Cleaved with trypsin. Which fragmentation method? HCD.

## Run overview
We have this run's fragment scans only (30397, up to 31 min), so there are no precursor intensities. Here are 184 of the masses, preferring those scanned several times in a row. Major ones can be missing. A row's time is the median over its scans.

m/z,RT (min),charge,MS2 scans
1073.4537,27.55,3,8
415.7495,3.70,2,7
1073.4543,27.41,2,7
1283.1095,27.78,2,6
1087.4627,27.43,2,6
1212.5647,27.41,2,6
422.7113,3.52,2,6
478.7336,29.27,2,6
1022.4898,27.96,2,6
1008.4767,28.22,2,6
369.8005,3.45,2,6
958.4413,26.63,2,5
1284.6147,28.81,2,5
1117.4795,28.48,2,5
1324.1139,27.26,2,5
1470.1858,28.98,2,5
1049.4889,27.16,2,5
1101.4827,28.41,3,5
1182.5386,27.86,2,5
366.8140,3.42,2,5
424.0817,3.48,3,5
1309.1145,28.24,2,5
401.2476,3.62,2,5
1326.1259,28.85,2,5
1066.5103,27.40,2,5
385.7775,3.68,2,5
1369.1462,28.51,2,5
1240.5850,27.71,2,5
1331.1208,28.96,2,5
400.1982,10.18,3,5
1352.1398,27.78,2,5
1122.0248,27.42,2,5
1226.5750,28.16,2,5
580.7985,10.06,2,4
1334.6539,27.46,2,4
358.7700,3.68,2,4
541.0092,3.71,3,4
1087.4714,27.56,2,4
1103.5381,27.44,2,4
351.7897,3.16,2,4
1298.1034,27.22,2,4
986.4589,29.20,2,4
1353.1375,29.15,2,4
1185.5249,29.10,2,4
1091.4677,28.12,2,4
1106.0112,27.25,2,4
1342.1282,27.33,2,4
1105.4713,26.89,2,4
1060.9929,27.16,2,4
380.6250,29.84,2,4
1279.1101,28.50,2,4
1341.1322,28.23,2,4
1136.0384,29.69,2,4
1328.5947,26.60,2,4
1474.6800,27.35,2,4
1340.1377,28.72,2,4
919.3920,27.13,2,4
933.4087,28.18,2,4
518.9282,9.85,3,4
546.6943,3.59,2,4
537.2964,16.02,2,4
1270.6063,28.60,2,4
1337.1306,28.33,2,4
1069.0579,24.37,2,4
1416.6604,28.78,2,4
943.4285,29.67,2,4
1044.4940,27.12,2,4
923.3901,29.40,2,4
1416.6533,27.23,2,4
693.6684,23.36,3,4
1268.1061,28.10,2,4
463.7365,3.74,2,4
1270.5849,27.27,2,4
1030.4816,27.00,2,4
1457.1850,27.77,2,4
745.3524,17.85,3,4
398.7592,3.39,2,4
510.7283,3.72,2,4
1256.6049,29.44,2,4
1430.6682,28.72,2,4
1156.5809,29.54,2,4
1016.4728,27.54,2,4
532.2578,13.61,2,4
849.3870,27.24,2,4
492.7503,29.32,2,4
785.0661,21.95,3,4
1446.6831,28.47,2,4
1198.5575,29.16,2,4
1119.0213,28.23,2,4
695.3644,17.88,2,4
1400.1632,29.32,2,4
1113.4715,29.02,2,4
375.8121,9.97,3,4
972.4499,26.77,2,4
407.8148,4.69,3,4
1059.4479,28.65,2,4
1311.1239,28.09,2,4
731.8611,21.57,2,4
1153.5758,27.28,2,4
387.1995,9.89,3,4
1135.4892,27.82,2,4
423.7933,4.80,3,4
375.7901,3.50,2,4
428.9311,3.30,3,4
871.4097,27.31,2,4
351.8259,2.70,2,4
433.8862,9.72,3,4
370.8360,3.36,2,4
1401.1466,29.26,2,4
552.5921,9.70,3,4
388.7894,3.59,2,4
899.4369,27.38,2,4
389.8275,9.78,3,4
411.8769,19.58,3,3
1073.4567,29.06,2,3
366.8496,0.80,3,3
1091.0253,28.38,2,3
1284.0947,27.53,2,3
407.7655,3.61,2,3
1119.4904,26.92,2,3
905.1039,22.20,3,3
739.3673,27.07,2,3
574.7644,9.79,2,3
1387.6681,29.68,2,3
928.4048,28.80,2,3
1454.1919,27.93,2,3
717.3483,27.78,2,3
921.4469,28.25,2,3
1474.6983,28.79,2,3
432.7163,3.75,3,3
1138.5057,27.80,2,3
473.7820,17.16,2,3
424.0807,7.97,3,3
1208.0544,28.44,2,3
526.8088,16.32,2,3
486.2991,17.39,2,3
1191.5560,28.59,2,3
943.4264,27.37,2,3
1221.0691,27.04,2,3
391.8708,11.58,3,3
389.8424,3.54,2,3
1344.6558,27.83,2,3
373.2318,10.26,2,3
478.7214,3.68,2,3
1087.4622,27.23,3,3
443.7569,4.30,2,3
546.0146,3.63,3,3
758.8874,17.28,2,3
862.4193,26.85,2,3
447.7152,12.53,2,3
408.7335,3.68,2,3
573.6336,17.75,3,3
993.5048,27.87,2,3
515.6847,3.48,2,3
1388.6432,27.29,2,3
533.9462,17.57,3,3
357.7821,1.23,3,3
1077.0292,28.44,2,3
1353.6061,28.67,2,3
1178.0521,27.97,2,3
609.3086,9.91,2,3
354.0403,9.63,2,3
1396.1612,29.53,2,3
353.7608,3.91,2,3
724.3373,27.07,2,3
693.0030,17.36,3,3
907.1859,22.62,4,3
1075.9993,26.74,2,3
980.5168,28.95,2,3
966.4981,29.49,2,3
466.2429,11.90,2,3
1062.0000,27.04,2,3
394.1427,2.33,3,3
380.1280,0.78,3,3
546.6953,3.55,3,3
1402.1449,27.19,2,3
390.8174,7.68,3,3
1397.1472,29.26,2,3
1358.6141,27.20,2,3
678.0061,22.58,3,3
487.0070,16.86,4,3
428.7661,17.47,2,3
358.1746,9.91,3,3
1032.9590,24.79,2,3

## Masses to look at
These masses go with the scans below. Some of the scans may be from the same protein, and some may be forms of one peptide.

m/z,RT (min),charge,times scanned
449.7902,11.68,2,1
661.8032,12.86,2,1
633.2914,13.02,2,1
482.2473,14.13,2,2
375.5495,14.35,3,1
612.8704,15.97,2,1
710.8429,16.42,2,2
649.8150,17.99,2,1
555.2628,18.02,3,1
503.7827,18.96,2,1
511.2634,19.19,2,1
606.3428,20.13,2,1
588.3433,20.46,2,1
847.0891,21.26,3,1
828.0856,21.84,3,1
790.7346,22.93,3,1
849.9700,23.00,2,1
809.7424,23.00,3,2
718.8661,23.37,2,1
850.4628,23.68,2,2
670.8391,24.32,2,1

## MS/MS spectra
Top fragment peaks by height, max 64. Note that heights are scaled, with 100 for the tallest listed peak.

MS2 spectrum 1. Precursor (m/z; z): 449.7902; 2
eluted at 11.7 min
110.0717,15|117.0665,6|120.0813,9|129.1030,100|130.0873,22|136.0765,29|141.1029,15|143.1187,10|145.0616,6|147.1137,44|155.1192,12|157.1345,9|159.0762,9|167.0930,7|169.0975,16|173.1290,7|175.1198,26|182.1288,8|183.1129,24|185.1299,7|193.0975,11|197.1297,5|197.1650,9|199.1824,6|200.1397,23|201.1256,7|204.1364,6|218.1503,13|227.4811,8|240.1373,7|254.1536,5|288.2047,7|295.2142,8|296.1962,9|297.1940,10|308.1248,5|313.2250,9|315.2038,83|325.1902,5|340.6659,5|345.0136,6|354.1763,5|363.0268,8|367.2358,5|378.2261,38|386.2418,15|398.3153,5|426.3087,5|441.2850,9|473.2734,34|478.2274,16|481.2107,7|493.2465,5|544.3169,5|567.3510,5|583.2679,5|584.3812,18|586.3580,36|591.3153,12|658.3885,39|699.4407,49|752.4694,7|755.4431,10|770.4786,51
Identified fragments: y1-H2O = 129.10; y1-NH3 = 130.09; AP-CO internal = 141.10; y1 = 147.11; AI-CO internal = 157.13; SA internal = 159.08; AP internal = 169.10; b2-H2O = 182.13; b2-NH3 = 183.11; AI internal = 185.13; b2 = 200.14; y2-NH3 = 201.13; y2 = 218.15; APA internal = 240.14; b3-H2O = 295.21; b3-NH3 = 296.20; y3-H2O = 297.19; b3 = 313.23; y3 = 315.20; y4 = 386.24; a4 = 398.32; b4 = 426.31; y5 = 473.27; b6-NH3 = 567.35; b6 = 584.38; y6 = 586.36; y7 = 699.44; b8 = 752.47; y8 = 770.48
Peptide call: KAILSAPAK
Chance of being right: 99%

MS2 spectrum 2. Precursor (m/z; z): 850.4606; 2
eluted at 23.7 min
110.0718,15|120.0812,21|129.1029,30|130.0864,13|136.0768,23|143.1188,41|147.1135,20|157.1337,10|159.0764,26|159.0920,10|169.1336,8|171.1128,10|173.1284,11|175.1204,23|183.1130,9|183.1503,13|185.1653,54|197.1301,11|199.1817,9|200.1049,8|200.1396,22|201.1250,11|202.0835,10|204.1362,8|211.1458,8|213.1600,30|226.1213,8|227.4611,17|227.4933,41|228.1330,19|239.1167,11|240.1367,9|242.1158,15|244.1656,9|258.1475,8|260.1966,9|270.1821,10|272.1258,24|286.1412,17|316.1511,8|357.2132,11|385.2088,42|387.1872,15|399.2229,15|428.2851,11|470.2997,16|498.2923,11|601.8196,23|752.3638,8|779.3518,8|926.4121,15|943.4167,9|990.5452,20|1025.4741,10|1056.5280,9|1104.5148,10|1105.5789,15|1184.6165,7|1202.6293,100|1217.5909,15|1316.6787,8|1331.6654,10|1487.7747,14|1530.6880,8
Identified fragments: y1-H2O = 129.10; y1-NH3 = 130.09; y1 = 147.11; a2 = 185.17; b2 = 213.16; y2 = 260.20; b3 = 270.18; VGD internal = 272.13; GDL internal = 286.14; a4 = 357.21; b4 = 385.21; a5 = 470.30; b5 = 498.29; y12++ = 601.82; y10 = 990.55; y11 = 1105.58; y12-H2O = 1184.62; y12 = 1202.63; y15 = 1487.77
Peptide call: LVGDLPN[+0.9840]GTTATDLALK
Chance of being right: 99%

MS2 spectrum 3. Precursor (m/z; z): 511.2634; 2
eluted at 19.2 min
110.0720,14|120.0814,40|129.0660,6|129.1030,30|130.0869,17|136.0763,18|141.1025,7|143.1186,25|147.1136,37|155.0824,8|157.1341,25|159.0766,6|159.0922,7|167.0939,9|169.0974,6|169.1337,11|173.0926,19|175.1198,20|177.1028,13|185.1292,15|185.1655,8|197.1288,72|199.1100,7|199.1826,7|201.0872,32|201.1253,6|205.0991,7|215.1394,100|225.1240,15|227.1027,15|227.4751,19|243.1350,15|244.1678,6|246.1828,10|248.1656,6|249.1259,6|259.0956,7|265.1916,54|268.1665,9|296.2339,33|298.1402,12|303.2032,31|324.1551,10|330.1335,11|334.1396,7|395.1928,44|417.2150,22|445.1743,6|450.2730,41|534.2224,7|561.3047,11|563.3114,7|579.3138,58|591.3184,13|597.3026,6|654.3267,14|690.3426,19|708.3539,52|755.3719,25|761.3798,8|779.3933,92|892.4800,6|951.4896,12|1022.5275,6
Identified fragments: Imm-F = 120.08; y1-H2O = 129.10; y1-NH3 = 130.09; y1 = 147.11; LA-CO internal = 157.13; AE-CO internal = 173.09; FG-CO internal = 177.10; LA internal = 185.13; AE internal = 201.09; FG internal = 205.10; a2 = 215.14; b2-H2O = 225.12; b2 = 243.14; y2 = 246.18; EE internal = 259.10; y3 = 303.20; AEE internal = 330.13; EFG internal = 334.14; y4 = 450.27; y5-H2O = 561.30; y5 = 579.31; y6-H2O = 690.34; y6 = 708.35; y7-H2O = 761.38; y7 = 779.39; y8 = 892.48
Peptide call: ELAEEFGVK
Chance of being right: 99%

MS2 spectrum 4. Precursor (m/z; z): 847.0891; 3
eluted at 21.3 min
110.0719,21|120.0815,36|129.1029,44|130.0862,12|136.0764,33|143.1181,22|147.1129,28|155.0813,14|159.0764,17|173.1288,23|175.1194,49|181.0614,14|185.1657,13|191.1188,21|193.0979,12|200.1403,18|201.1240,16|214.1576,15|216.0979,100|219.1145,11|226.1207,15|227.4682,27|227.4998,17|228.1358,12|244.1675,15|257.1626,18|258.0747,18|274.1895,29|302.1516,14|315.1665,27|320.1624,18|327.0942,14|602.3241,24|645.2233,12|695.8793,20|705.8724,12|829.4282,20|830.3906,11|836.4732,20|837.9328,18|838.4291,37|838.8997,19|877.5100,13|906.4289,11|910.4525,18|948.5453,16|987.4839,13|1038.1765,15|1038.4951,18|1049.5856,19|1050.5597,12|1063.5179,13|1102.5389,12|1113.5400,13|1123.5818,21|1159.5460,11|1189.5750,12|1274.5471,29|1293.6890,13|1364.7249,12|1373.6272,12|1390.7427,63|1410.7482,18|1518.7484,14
Identified fragments: Imm-H = 110.07; Imm-F = 120.08; y1 = 175.12; b2 = 216.10; b3 = 315.17; y5 = 602.32; y12++ = 695.88; y18-NH3++ = 987.48; y9 = 1123.58; y11 = 1293.69; y12 = 1390.74
Peptide call: SQVFSTAADNQPAVDIH[+57.0215]VLQGER
Chance of being right: 20%
Alternatives: SQVFSTAADNQPAVD[+57.0215]IHVLQGER - 20%

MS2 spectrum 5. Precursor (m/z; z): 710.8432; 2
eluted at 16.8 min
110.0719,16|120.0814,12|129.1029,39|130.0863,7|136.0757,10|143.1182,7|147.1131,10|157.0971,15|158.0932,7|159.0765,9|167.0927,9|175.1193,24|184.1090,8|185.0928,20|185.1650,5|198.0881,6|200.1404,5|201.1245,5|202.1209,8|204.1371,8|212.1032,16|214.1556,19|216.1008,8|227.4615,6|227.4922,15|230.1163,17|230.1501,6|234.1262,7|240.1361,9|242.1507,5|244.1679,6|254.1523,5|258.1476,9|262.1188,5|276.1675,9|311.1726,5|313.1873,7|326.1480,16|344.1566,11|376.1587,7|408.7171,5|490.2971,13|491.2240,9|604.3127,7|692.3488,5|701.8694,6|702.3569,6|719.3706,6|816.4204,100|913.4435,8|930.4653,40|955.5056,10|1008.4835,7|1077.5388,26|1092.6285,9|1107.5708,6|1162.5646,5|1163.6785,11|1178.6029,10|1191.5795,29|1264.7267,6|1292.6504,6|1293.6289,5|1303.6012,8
Identified fragments: Imm-F = 120.08; y1-NH3 = 158.09; y1 = 175.12; a2 = 202.12; b2-H2O = 212.10; b2 = 230.12; NF-CO internal = 234.13; NF internal = 262.12; y2 = 276.17; b3-H2O = 326.15; b3 = 344.16; y7++ = 408.72; y4 = 490.30; b4 = 491.22; y6 = 719.37; y7 = 816.42; y8-NH3 = 913.44; y8 = 930.47; y9 = 1077.54; y10 = 1191.58
Peptide call: [+57.0215]-ATNFNPNDTLTR
Chance of being right: 70%

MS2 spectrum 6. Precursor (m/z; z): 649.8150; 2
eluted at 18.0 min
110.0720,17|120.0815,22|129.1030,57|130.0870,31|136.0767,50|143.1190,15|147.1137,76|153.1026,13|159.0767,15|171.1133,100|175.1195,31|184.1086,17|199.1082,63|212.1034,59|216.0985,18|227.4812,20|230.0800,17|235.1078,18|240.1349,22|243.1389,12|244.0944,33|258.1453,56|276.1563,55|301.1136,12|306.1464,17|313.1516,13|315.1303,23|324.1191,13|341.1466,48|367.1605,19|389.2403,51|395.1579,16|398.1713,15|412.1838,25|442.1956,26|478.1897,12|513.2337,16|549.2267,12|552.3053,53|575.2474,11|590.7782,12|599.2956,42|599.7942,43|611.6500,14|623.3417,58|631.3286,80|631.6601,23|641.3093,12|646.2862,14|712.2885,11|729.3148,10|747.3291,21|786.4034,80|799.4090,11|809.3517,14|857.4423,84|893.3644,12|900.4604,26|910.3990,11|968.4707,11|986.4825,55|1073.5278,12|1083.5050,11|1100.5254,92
Identified fragments: y1-H2O = 129.10; y1-NH3 = 130.09; Imm-Y = 136.08; y1 = 147.11; a2 = 171.11; PN-CO internal = 184.11; b2 = 199.11; PN internal = 212.10; NE-CO internal = 216.10; AY internal = 235.11; NE internal = 244.09; y2-H2O = 258.15; y2 = 276.16; AYA internal = 306.15; b3 = 313.15; NEA internal = 315.13; PNE internal = 341.15; y3 = 389.24; YAY internal = 398.17; PNEA internal = 412.18; b4 = 442.20; b5 = 513.23; y4 = 552.31; PNEAY internal = 575.25; y10-NH3++ = 590.78; y10++ = 599.30; y10++ isotope = 599.79; y5 = 623.34; precursor-NH3++ = 641.31; PNEAYA internal = 646.29; b7-H2O = 729.31; b7 = 747.33; y6 = 786.40; y7 = 857.44; b8-NH3 = 893.36; b8 = 910.40; y8-H2O = 968.47; y8 = 986.48; y9-NH3 = 1083.51; y9 = 1100.53
Peptide call: TPNEAYAYLEK
Chance of being right: 99%

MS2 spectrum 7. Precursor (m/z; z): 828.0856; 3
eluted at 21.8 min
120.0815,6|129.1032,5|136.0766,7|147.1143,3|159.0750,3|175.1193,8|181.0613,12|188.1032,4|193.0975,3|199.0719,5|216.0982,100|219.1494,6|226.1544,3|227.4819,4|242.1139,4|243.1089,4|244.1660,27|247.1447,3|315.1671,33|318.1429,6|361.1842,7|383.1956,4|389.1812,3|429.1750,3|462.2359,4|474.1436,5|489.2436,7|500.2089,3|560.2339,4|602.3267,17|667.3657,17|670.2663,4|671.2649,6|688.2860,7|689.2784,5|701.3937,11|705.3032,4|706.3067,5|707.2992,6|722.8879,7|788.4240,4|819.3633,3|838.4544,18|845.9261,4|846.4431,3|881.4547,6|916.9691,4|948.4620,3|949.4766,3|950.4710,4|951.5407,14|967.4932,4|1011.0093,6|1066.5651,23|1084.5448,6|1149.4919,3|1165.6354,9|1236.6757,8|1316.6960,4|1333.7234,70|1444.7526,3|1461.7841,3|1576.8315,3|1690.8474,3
Identified fragments: Imm-F = 120.08; y1 = 175.12; a2 = 188.10; b2-NH3 = 199.07; b2 = 216.10; VF-CO internal = 219.15; NQ internal = 243.11; VF internal = 247.14; b3 = 315.17; y3 = 361.18; PAVD internal = 383.20; ADNQ internal = 429.18; b4 = 462.24; y4 = 489.24; y5 = 602.33; y12++ = 667.37; y6 = 701.39; y13-NH3++ = 722.89; y14++ = 788.42; y7 = 838.45; y15++ = 845.93; y16++ = 881.45; y17++ = 916.97; y8 = 951.54; y18++ = 967.49; y19++ = 1011.01; y9 = 1066.57; y20++ = 1084.54; y10 = 1165.64; y11 = 1236.68; y12-NH3 = 1316.70; y12 = 1333.72; y13-NH3 = 1444.75; y13 = 1461.78; y15 = 1690.85
Peptide call: SQVFSTAADNQPAVDIHVLQGER
Chance of being right: 99%

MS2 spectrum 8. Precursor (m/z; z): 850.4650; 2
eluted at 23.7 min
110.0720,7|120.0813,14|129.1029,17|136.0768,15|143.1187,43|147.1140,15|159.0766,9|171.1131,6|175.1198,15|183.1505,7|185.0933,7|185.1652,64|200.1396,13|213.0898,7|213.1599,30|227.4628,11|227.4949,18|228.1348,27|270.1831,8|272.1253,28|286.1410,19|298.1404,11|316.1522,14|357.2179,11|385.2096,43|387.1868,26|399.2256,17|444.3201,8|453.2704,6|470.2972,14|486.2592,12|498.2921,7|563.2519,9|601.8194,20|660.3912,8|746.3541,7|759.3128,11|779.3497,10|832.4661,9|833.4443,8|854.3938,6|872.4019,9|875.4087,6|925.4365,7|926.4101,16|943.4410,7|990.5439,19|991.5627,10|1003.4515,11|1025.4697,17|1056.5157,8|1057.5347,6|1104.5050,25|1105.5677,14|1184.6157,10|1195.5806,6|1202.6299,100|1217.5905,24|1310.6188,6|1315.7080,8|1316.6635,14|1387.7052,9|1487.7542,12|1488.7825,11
The same precursor as scan 2 and at about the same time. Recurring here: scan 2's b4, b5, y1, y10, y11, y12, y12++ and y15.
Identified fragments: y1-H2O = 129.10; y1 = 147.11; a2 = 185.17; b2 = 213.16; b3 = 270.18; VGD internal = 272.13; GDL internal = 286.14; b4 = 385.21; y4 = 444.32; a5 = 470.30; b5 = 498.29; y12++ = 601.82; y6 = 660.39; y8 = 832.47; y10 = 990.54; y11 = 1105.57; y12-H2O = 1184.62; y12 = 1202.63; y13 = 1315.71; y15 = 1487.75
Peptide call: LVGDLPN[+0.9840]GTTATDLALK
Chance of being right: 99%

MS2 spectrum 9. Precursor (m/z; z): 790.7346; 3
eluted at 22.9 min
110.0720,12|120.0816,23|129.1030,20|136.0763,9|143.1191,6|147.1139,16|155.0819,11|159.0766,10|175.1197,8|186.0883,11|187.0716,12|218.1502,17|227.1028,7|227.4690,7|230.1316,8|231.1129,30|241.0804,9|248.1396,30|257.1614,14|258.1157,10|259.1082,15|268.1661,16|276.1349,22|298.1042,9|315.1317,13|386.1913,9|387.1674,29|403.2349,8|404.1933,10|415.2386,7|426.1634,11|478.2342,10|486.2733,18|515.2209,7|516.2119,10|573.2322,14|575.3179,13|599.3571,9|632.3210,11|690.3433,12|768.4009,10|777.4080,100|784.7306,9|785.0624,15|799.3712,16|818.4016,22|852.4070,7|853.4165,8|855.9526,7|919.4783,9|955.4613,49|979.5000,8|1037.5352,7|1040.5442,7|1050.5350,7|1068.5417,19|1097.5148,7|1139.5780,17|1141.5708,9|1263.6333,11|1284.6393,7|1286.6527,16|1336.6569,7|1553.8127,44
Identified fragments: Imm-H = 110.07; Imm-F = 120.08; y1-H2O = 129.10; y1 = 147.11; PG internal = 155.08; TG internal = 159.08; GQ internal = 186.09; EG internal = 187.07; y2 = 218.15; a2 = 248.14; b2-NH3 = 259.11; PGL internal = 268.17; b2 = 276.13; QEG internal = 315.13; b3-NH3 = 387.17; y4 = 403.23; b3 = 404.19; y9++ = 478.23; y5-H2O = 486.27; b4-H2O = 515.22; b4-NH3 = 516.21; b5-NH3 = 573.23; y6 = 575.32; PGLFAI internal = 599.36; y7 = 690.34; y15++ = 777.41; precursor-H2O+++ = 784.73; precursor-NH3+++ = 785.06; b8-H2O = 799.37; y8 = 818.40; y19++ = 919.48; y9 = 955.46; y10-H2O = 1050.54; y10 = 1068.54; y11 = 1139.58; b13-H2O = 1284.64; y12 = 1286.65; y15 = 1553.81
Peptide call: QFQEGAGVPGLFAIHQDATGQAK
Chance of being right: 99%

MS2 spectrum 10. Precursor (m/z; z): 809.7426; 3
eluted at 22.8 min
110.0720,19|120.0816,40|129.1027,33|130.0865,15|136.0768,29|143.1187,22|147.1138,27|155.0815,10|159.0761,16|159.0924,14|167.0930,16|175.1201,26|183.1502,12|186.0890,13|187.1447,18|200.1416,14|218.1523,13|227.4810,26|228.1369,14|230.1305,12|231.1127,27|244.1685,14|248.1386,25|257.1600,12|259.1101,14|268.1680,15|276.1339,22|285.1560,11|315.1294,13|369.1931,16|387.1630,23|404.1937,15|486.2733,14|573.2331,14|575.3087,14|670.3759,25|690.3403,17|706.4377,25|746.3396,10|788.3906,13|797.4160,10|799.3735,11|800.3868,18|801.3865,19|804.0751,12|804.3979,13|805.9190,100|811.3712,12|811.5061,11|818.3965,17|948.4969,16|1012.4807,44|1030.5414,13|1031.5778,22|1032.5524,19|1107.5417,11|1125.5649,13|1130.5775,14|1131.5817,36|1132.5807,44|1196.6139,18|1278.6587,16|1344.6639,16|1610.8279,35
Relative to scan 9, this peptide measures about 57.02 Da heavier. Recurring here: scan 9's b2, b3, y1, y2, y6, y7 and y8. Shifted by that mass, divided by the ion's charge: that scan's y9 to 1012.48, y10 to 1125.56, y11 to 1196.61, y15 to 1610.83, y15++ to 805.92.
Identified fragments: Imm-H = 110.07; Imm-F = 120.08; y1-H2O = 129.10; y1-NH3 = 130.09; y1 = 147.11; PG internal = 155.08; TG internal = 159.08; GQ internal = 186.09; y2 = 218.15; a2 = 248.14; b2-NH3 = 259.11; PGL internal = 268.17; b2 = 276.13; GAGV internal = 285.16; QEG internal = 315.13; b3-NH3 = 387.16; b3 = 404.19; y5-H2O = 486.27; b5-NH3 = 573.23; y6 = 575.31; y7 = 690.34; y15-NH3++ = 797.42; b8-H2O = 799.37; y8-H2O = 800.39; precursor-NH3+++ = 804.08; y15++ = 805.92; y8 = 818.40; y9 = 1012.48; y10-H2O = 1107.54; y10 = 1125.56; y11 = 1196.61; y15 = 1610.83
Peptide call: QFQEGAGVPGLFAIH[+57.0215]QDATGQAK
Chance of being right: 90%

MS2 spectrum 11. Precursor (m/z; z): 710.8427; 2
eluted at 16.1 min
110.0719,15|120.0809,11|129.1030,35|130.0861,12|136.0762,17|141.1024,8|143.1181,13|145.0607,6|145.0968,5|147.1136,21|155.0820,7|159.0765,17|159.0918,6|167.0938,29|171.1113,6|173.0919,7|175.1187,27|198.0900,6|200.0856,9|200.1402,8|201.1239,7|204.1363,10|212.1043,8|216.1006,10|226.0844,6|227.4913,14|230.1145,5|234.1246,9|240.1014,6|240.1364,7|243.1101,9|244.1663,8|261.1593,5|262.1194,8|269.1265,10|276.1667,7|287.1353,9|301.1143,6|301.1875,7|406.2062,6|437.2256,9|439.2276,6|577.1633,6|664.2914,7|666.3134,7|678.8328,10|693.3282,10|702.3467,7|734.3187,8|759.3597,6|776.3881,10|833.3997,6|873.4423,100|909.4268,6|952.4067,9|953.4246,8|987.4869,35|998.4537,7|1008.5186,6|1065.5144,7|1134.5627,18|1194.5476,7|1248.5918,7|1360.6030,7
Identified fragments: Imm-F = 120.08; a2 = 145.10; b2-H2O = 155.08; b2 = 173.09; y1 = 175.12; b3-H2O = 269.13; y2 = 276.17; b3 = 287.14; y7++ = 437.23; y6-NH3 = 759.36; y6 = 776.39; y7 = 873.44; y8 = 987.49; y9 = 1134.56; y10 = 1248.59
Peptide call: ATNFNPND[+57.0215]TLTR
Chance of being right: 70%

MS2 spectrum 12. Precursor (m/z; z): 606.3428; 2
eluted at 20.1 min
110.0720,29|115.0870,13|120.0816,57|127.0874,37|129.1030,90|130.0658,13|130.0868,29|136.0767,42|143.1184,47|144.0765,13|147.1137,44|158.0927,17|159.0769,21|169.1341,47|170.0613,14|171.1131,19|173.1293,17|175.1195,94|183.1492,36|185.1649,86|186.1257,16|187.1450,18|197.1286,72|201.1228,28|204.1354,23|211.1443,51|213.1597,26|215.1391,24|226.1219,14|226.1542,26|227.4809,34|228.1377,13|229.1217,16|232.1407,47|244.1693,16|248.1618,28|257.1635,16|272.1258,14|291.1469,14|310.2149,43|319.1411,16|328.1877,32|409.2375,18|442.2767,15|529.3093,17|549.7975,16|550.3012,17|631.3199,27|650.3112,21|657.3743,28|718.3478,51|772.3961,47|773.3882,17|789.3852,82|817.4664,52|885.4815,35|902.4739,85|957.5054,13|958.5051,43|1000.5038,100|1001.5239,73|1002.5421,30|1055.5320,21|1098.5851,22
Identified fragments: y1-NH3 = 158.09; y1 = 175.12; a2 = 183.15; b2 = 211.14; y2 = 232.14; b3 = 310.21; y12++ = 549.80; y12++ isotope = 550.30; y7 = 631.32; y8 = 718.35; y9 = 789.39; y10 = 902.47; y11 = 1001.52; y12 = 1098.59
Peptide call: IPVIASGGIGDGR
Chance of being right: 99%

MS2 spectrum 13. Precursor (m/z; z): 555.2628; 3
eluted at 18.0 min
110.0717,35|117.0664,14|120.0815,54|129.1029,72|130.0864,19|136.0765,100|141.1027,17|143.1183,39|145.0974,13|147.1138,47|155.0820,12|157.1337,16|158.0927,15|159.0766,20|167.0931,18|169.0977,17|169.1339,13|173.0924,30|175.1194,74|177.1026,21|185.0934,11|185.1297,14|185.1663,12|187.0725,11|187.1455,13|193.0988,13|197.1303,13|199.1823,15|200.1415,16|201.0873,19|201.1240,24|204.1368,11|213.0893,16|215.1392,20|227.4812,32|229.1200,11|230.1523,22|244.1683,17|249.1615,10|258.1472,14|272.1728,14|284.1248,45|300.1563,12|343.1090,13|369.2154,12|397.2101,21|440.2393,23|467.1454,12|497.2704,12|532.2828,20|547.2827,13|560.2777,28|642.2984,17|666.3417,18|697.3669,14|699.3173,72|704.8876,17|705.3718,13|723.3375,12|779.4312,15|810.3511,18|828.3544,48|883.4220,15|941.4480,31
Identified fragments: Imm-H = 110.07; Imm-Y = 136.08; y1-NH3 = 158.09; y1 = 175.12; PAD internal = 284.12; ADL internal = 300.16; PADL internal = 397.21; y3 = 440.24; a5 = 532.28; b5 = 560.28; y5 = 642.30; y6 = 699.32; b6 = 723.34; y7-H2O = 810.35; y7 = 828.35; y8 = 941.45
Peptide call: YPADLYLEGSDQHR
Chance of being right: 99%

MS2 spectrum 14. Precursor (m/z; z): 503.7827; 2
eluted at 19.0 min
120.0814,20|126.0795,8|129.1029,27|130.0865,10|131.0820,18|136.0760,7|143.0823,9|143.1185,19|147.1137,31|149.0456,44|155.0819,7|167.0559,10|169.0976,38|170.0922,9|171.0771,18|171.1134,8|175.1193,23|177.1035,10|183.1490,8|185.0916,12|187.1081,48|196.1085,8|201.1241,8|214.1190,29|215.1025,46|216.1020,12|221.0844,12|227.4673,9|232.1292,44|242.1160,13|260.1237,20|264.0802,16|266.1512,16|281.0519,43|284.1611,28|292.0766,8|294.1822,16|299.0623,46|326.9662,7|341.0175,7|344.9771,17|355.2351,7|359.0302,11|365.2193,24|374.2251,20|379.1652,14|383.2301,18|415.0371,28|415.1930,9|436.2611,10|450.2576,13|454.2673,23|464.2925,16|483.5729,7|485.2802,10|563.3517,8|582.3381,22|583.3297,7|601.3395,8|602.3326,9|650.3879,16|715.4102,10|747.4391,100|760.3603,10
Identified fragments: Imm-F = 120.08; y1-H2O = 129.10; y1-NH3 = 130.09; a1 = 131.08; y1 = 147.11; a2 = 232.13; b2-H2O = 242.12; b2 = 260.12; PSV-H2O internal = 266.15; PSV internal = 284.16; y2 = 294.18; y3 = 365.22; y7++ = 374.23; PSVV internal = 383.23; PSVVA internal = 454.27; y4 = 464.29; y5 = 563.35; PSVVAF internal = 601.34; y6 = 650.39; y7 = 747.44
Peptide call: [+57.0215]-TTPSVVAFK
Chance of being right: 60%

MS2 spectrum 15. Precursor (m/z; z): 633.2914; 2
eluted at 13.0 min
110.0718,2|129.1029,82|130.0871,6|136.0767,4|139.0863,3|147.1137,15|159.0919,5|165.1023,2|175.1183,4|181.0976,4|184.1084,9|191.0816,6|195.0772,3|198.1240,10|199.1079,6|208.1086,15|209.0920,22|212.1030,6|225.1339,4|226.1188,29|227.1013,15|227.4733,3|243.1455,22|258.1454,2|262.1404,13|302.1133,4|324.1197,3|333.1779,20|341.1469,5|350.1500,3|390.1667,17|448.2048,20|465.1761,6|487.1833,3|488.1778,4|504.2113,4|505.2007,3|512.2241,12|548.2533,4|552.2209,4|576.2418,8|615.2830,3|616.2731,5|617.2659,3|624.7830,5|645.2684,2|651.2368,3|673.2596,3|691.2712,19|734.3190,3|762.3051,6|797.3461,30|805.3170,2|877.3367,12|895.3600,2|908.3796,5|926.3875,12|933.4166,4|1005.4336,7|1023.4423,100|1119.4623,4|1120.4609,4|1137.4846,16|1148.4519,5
Identified fragments: y1-H2O = 129.10; y1-NH3 = 130.09; Imm-Y = 136.08; y1 = 147.11; Imm-W = 159.09; NP-CO internal = 184.11; PE-CO internal = 199.11; PE-H2O internal = 209.09; NP internal = 212.10; b2-H2O = 225.13; b2-NH3 = 226.12; PE internal = 227.10; b2 = 243.15; y2 = 262.14; WD internal = 302.11; y3 = 333.18; NPE internal = 341.15; YW internal = 350.15; y6-H2O++ = 390.17; y4 = 448.20; YWD internal = 465.18; WDAD internal = 488.18; NPEY internal = 504.21; y8++ = 512.22; PEYW internal = 576.24; b5-NH3 = 615.28; y5-H2O = 616.27; precursor-NH3++ = 624.78; PEYWD internal = 691.27; PEYWDA internal = 762.31; y6 = 797.35; y7-H2O = 908.38; y7 = 926.39; b7 = 933.42; y8-H2O = 1005.43; y8 = 1023.44; b9 = 1119.46; y9-NH3 = 1120.46; y9 = 1137.48
Peptide call: KNPEYWDADK
Chance of being right: 99%

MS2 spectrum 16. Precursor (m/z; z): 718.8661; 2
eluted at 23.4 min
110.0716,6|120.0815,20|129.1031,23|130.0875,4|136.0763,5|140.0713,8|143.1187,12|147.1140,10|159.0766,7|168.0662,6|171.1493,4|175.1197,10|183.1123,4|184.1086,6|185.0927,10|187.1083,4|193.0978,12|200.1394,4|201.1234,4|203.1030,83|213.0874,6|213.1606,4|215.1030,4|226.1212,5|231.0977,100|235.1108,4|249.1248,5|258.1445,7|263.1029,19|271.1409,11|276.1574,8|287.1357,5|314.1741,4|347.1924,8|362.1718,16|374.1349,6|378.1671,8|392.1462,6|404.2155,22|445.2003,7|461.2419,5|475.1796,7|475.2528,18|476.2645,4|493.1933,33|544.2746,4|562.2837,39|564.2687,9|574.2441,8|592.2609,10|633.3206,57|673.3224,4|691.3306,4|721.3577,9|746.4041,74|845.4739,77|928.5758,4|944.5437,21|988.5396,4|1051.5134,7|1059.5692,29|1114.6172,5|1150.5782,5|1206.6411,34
Identified fragments: Imm-F = 120.08; y1-H2O = 129.10; y1-NH3 = 130.09; y1 = 147.11; AS internal = 159.08; DV-CO internal = 187.11; a2 = 203.10; b2-H2O = 213.09; VL internal = 213.16; DV internal = 215.10; b2 = 231.10; y2-H2O = 258.14; FD internal = 263.10; y2 = 276.16; ASAG internal = 287.14; DVV internal = 314.17; y3 = 347.19; FDV internal = 362.17; EFD-H2O internal = 374.13; b3 = 378.17; EFD internal = 392.15; y4 = 404.22; FDVV internal = 461.24; b4-H2O = 475.18; y5 = 475.25; b4 = 493.19; y6-H2O = 544.27; y6 = 562.28; a5 = 564.27; b5 = 592.26; y7 = 633.32; b6-H2O = 673.32; b6 = 691.33; y8 = 746.40; y9 = 845.47; y10 = 944.54; y11 = 1059.57; y12 = 1206.64
Peptide call: TEFDVVLASAGAEK
Chance of being right: 99%

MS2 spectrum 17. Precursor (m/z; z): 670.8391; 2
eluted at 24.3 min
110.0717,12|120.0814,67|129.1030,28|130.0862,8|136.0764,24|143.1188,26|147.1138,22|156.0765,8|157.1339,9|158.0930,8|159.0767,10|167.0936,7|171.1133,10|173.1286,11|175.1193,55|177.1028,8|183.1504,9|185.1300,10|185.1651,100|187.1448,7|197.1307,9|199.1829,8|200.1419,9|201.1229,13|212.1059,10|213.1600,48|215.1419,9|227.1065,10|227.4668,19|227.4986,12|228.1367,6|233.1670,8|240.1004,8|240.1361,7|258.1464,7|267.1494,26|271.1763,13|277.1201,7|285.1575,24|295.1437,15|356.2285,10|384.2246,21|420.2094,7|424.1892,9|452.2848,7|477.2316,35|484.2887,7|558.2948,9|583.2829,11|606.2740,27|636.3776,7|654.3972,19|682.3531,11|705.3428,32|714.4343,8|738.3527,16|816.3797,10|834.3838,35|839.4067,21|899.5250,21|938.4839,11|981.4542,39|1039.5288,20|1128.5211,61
Identified fragments: Imm-F = 120.08; y1-H2O = 129.10; y1-NH3 = 130.09; y1 = 147.11; GT internal = 159.08; a2 = 185.17; b2 = 213.16; FF-CO internal = 267.15; FE internal = 277.12; FF internal = 295.14; y4 = 420.21; FFE internal = 424.19; y5 = 477.23; y6 = 606.27; y7 = 705.34; y8-H2O = 816.38; y8 = 834.38; y9 = 981.45; y10 = 1128.52
Peptide call: VIFFEVEGGTDK
Chance of being right: 99%

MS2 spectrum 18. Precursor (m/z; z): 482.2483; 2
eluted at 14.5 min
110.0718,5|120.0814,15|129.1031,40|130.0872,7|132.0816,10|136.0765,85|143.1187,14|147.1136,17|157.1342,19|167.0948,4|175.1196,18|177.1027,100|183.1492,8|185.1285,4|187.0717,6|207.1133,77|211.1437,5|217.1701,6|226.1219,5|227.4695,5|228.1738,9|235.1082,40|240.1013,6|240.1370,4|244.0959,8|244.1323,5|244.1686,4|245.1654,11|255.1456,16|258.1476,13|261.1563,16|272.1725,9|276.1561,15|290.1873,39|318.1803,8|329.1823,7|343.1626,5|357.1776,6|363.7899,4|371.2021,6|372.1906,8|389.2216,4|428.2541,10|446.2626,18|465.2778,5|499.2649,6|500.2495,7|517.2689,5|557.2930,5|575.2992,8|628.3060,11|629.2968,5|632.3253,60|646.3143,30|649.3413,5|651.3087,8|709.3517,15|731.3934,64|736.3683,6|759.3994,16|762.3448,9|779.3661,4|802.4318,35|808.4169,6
Identified fragments: Imm-F = 120.08; y1-H2O = 129.10; y1-NH3 = 130.09; y1 = 147.11; b1 = 187.07; y2-NH3 = 244.13; y2 = 261.16; y3 = 318.18; y4-H2O = 371.20; y4-NH3 = 372.19; y4 = 389.22; y5-NH3 = 500.25; y5 = 517.27; b5-H2O = 628.31; b5-NH3 = 629.30; b5 = 646.31
Peptide call: [+57.0215]-EFLQAGNK
Chance of being right: 35%

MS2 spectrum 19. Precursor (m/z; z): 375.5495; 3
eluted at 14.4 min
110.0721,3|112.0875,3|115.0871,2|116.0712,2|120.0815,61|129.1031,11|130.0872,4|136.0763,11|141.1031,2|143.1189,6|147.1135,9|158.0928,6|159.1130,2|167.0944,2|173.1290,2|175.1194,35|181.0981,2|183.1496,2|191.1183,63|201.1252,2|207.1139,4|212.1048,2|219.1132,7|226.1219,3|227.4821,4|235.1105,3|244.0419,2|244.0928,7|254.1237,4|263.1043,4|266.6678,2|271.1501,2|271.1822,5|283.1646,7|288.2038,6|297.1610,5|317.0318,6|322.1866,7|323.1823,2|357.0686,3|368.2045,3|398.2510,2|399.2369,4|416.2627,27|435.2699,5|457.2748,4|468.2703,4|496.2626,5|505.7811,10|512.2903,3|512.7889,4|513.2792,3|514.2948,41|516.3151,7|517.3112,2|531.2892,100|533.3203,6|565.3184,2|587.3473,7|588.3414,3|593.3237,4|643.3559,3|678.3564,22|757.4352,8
Identified fragments: Imm-R-NH3 = 112.09; Imm-F = 120.08; y1-NH3 = 158.09; y1 = 175.12; b2 = 212.10; y4++ = 266.67; b5++ = 297.16; y2 = 322.19; b3 = 368.20; y3 = 435.27; y7++ = 457.27; NRPQ internal = 496.26; y8-NH3++ = 505.78; y8++ = 514.29; a5 = 565.32; b5 = 593.32; y5-NH3 = 643.36; y6 = 757.44
Peptide call: PNRPQPLFR
Chance of being right: 99%

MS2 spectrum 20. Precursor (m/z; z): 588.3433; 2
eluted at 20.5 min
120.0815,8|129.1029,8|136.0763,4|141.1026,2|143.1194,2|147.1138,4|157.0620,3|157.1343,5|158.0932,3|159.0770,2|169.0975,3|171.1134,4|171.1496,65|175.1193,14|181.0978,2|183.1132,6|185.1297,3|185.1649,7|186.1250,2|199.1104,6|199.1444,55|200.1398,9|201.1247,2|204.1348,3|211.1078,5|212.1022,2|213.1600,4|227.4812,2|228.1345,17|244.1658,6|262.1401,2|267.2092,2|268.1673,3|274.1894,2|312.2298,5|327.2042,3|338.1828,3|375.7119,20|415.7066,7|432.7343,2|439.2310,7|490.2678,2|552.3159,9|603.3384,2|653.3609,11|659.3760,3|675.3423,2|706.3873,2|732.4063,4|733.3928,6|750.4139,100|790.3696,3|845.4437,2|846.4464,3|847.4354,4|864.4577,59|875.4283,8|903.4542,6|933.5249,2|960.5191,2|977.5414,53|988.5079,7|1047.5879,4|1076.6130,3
Identified fragments: Imm-Y = 136.08; y1-NH3 = 158.09; a2 = 171.15; y1 = 175.12; VI-CO internal = 185.16; b2 = 199.14; IN-CO internal = 200.14; NP internal = 212.10; VI internal = 213.16; IN internal = 228.13; b3 = 312.23; VIN internal = 327.20; y2 = 338.18; y6++ = 375.71; y7++ = 432.73; y3 = 439.23; y4 = 552.32; y5 = 653.36; y6-H2O = 732.41; y6-NH3 = 733.39; y6 = 750.41; y7-H2O = 846.45; y7-NH3 = 847.44; y7 = 864.46; y8-NH3 = 960.52; y8 = 977.54; y9 = 1076.61
Peptide call: VVINPTLTYR
Chance of being right: 99%

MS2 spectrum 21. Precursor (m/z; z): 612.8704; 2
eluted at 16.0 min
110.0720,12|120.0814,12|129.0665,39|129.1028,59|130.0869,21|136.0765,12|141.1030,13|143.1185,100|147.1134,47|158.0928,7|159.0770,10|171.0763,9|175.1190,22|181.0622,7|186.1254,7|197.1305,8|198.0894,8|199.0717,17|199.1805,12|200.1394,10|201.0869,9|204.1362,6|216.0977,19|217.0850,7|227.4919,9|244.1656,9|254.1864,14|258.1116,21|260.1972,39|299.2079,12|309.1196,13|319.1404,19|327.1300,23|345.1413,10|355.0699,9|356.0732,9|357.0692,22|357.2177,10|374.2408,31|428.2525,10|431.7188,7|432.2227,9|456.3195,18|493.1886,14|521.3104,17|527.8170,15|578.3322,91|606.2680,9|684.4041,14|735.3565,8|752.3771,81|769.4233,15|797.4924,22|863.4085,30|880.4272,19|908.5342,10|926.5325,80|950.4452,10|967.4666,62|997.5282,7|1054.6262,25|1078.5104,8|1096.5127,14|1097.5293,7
Identified fragments: y1-H2O = 129.10; y1-NH3 = 130.09; a1 = 143.12; y1 = 147.11; y2 = 260.20; b2 = 299.21; b3 = 428.25; y4 = 456.32; y9++ = 527.82; y6 = 684.40; b6 = 769.42; y7 = 797.49; y8 = 926.53; y9 = 1054.63
Peptide call: [+57.0215]-LKEINNPVIK
Chance of being right: 90%

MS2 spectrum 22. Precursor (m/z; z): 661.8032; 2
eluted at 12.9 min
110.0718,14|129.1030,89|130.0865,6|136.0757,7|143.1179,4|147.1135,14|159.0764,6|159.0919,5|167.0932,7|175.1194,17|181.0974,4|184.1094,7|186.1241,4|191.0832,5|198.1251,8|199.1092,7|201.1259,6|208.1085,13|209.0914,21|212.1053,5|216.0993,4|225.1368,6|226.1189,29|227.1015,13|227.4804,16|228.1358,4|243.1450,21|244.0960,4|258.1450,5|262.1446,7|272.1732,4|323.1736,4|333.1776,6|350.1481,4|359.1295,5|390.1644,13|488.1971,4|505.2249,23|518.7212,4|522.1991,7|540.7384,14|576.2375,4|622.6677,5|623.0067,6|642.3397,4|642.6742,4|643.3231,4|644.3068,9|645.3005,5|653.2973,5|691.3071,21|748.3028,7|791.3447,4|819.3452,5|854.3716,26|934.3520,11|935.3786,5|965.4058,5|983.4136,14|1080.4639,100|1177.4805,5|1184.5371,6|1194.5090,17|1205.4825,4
Against scan 15, this peptide measures about 57.02 Da heavier. Shared peaks include scan 15's b2, y1, y2 and y3. Moved by the same mass, divided by the ion's charge: that scan's y4 to 505.22, y6 to 854.37, y7 to 983.41, y8 to 1080.46, y8++ to 540.74.
Identified fragments: y1-H2O = 129.10; y1-NH3 = 130.09; Imm-Y = 136.08; y1 = 147.11; Imm-W = 159.09; NP-CO internal = 184.11; PE-CO internal = 199.11; PE-H2O internal = 209.09; NP internal = 212.11; D[+57.0215]A-CO internal = 216.10; b2-H2O = 225.14; b2-NH3 = 226.12; PE internal = 227.10; b2 = 243.15; D[+57.0215]A internal = 244.10; y2 = 262.14; b3-NH3 = 323.17; y3 = 333.18; YW internal = 350.15; PEY internal = 390.16; y4-NH3 = 488.20; y4 = 505.22; YWD[+57.0215] internal = 522.20; y8++ = 540.74; precursor-NH3++ = 653.30; y5 = 691.31; y6 = 854.37; y7-H2O = 965.41; y7 = 983.41; y8 = 1080.46; y9-NH3 = 1177.48; y9 = 1194.51
Peptide call: KNPEYWD[+57.0215]ADK
Chance of being right: 90%

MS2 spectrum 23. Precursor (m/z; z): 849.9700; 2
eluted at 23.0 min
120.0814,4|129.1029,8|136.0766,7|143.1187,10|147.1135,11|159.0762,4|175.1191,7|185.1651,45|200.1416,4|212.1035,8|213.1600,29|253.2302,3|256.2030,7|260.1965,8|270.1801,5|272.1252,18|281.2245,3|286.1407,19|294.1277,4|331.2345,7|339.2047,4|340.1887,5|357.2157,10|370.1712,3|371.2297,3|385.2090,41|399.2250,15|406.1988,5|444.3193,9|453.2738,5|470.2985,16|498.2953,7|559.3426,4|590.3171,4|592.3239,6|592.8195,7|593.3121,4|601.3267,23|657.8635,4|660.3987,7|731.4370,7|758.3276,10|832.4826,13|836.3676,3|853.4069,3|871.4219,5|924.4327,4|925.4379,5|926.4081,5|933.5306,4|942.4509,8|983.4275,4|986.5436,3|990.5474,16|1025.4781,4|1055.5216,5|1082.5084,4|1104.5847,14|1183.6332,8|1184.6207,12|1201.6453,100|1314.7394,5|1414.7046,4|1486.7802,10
Relative to scan 2, the neutral mass is about 0.98 Da lighter. Shared peaks include that scan's b2, b3, b4, b5, y1, y2 and y10. Shifted by that mass, divided by the ion's charge: scan 2's y11 to 1104.58, y12 to 1201.65, y12++ to 601.33, y15 to 1486.78.
Identified fragments: y1-H2O = 129.10; y1 = 147.11; GT internal = 159.08; a2 = 185.17; PN internal = 212.10; b2 = 213.16; y2 = 260.20; b3 = 270.18; VGD internal = 272.13; GDL internal = 286.14; y3 = 331.23; a4 = 357.22; PNGT internal = 370.17; b4 = 385.21; y4 = 444.32; a5 = 470.30; b5 = 498.30; y5 = 559.34; y12-H2O++ = 592.32; y12-NH3++ = 592.82; y12++ = 601.33; y13++ = 657.86; y6 = 660.40; y7 = 731.44; y8 = 832.48; y9 = 933.53; y10 = 990.55; y11 = 1104.58; y12-H2O = 1183.63; y12-NH3 = 1184.62; y12 = 1201.65; y13 = 1314.74; y15 = 1486.78
Peptide call: LVGDLPNGTTATDLALK
Chance of being right: 99%

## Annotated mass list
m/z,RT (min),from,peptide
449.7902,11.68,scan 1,KAILSAPAK
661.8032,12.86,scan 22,KNPEYWD[+57.0215]ADK
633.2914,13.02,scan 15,KNPEYWDADK
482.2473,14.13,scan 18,[+57.0215]-EFLQAGNK (only a guess)
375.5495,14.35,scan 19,PNRPQPLFR
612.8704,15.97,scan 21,[+57.0215]-LKEINNPVIK
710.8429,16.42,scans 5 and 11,[+57.0215]-ATNFNPNDTLTR (uncertain)
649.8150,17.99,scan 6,TPNEAYAYLEK
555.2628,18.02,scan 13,YPADLYLEGSDQHR
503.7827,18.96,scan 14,[+57.0215]-TTPSVVAFK (uncertain)
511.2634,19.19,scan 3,ELAEEFGVK
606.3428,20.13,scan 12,IPVIASGGIGDGR
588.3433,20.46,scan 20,VVINPTLTYR
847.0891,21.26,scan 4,SQVFSTAADNQPAVDIH[+57.0215]VLQGER (only a guess)
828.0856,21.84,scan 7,SQVFSTAADNQPAVDIHVLQGER
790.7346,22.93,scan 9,QFQEGAGVPGLFAIHQDATGQAK
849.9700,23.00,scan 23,LVGDLPNGTTATDLALK
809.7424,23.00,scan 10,QFQEGAGVPGLFAIH[+57.0215]QDATGQAK
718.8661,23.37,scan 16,TEFDVVLASAGAEK
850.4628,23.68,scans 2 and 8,LVGDLPN[+0.9840]GTTATDLALK
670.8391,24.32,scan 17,VIFFEVEGGTDK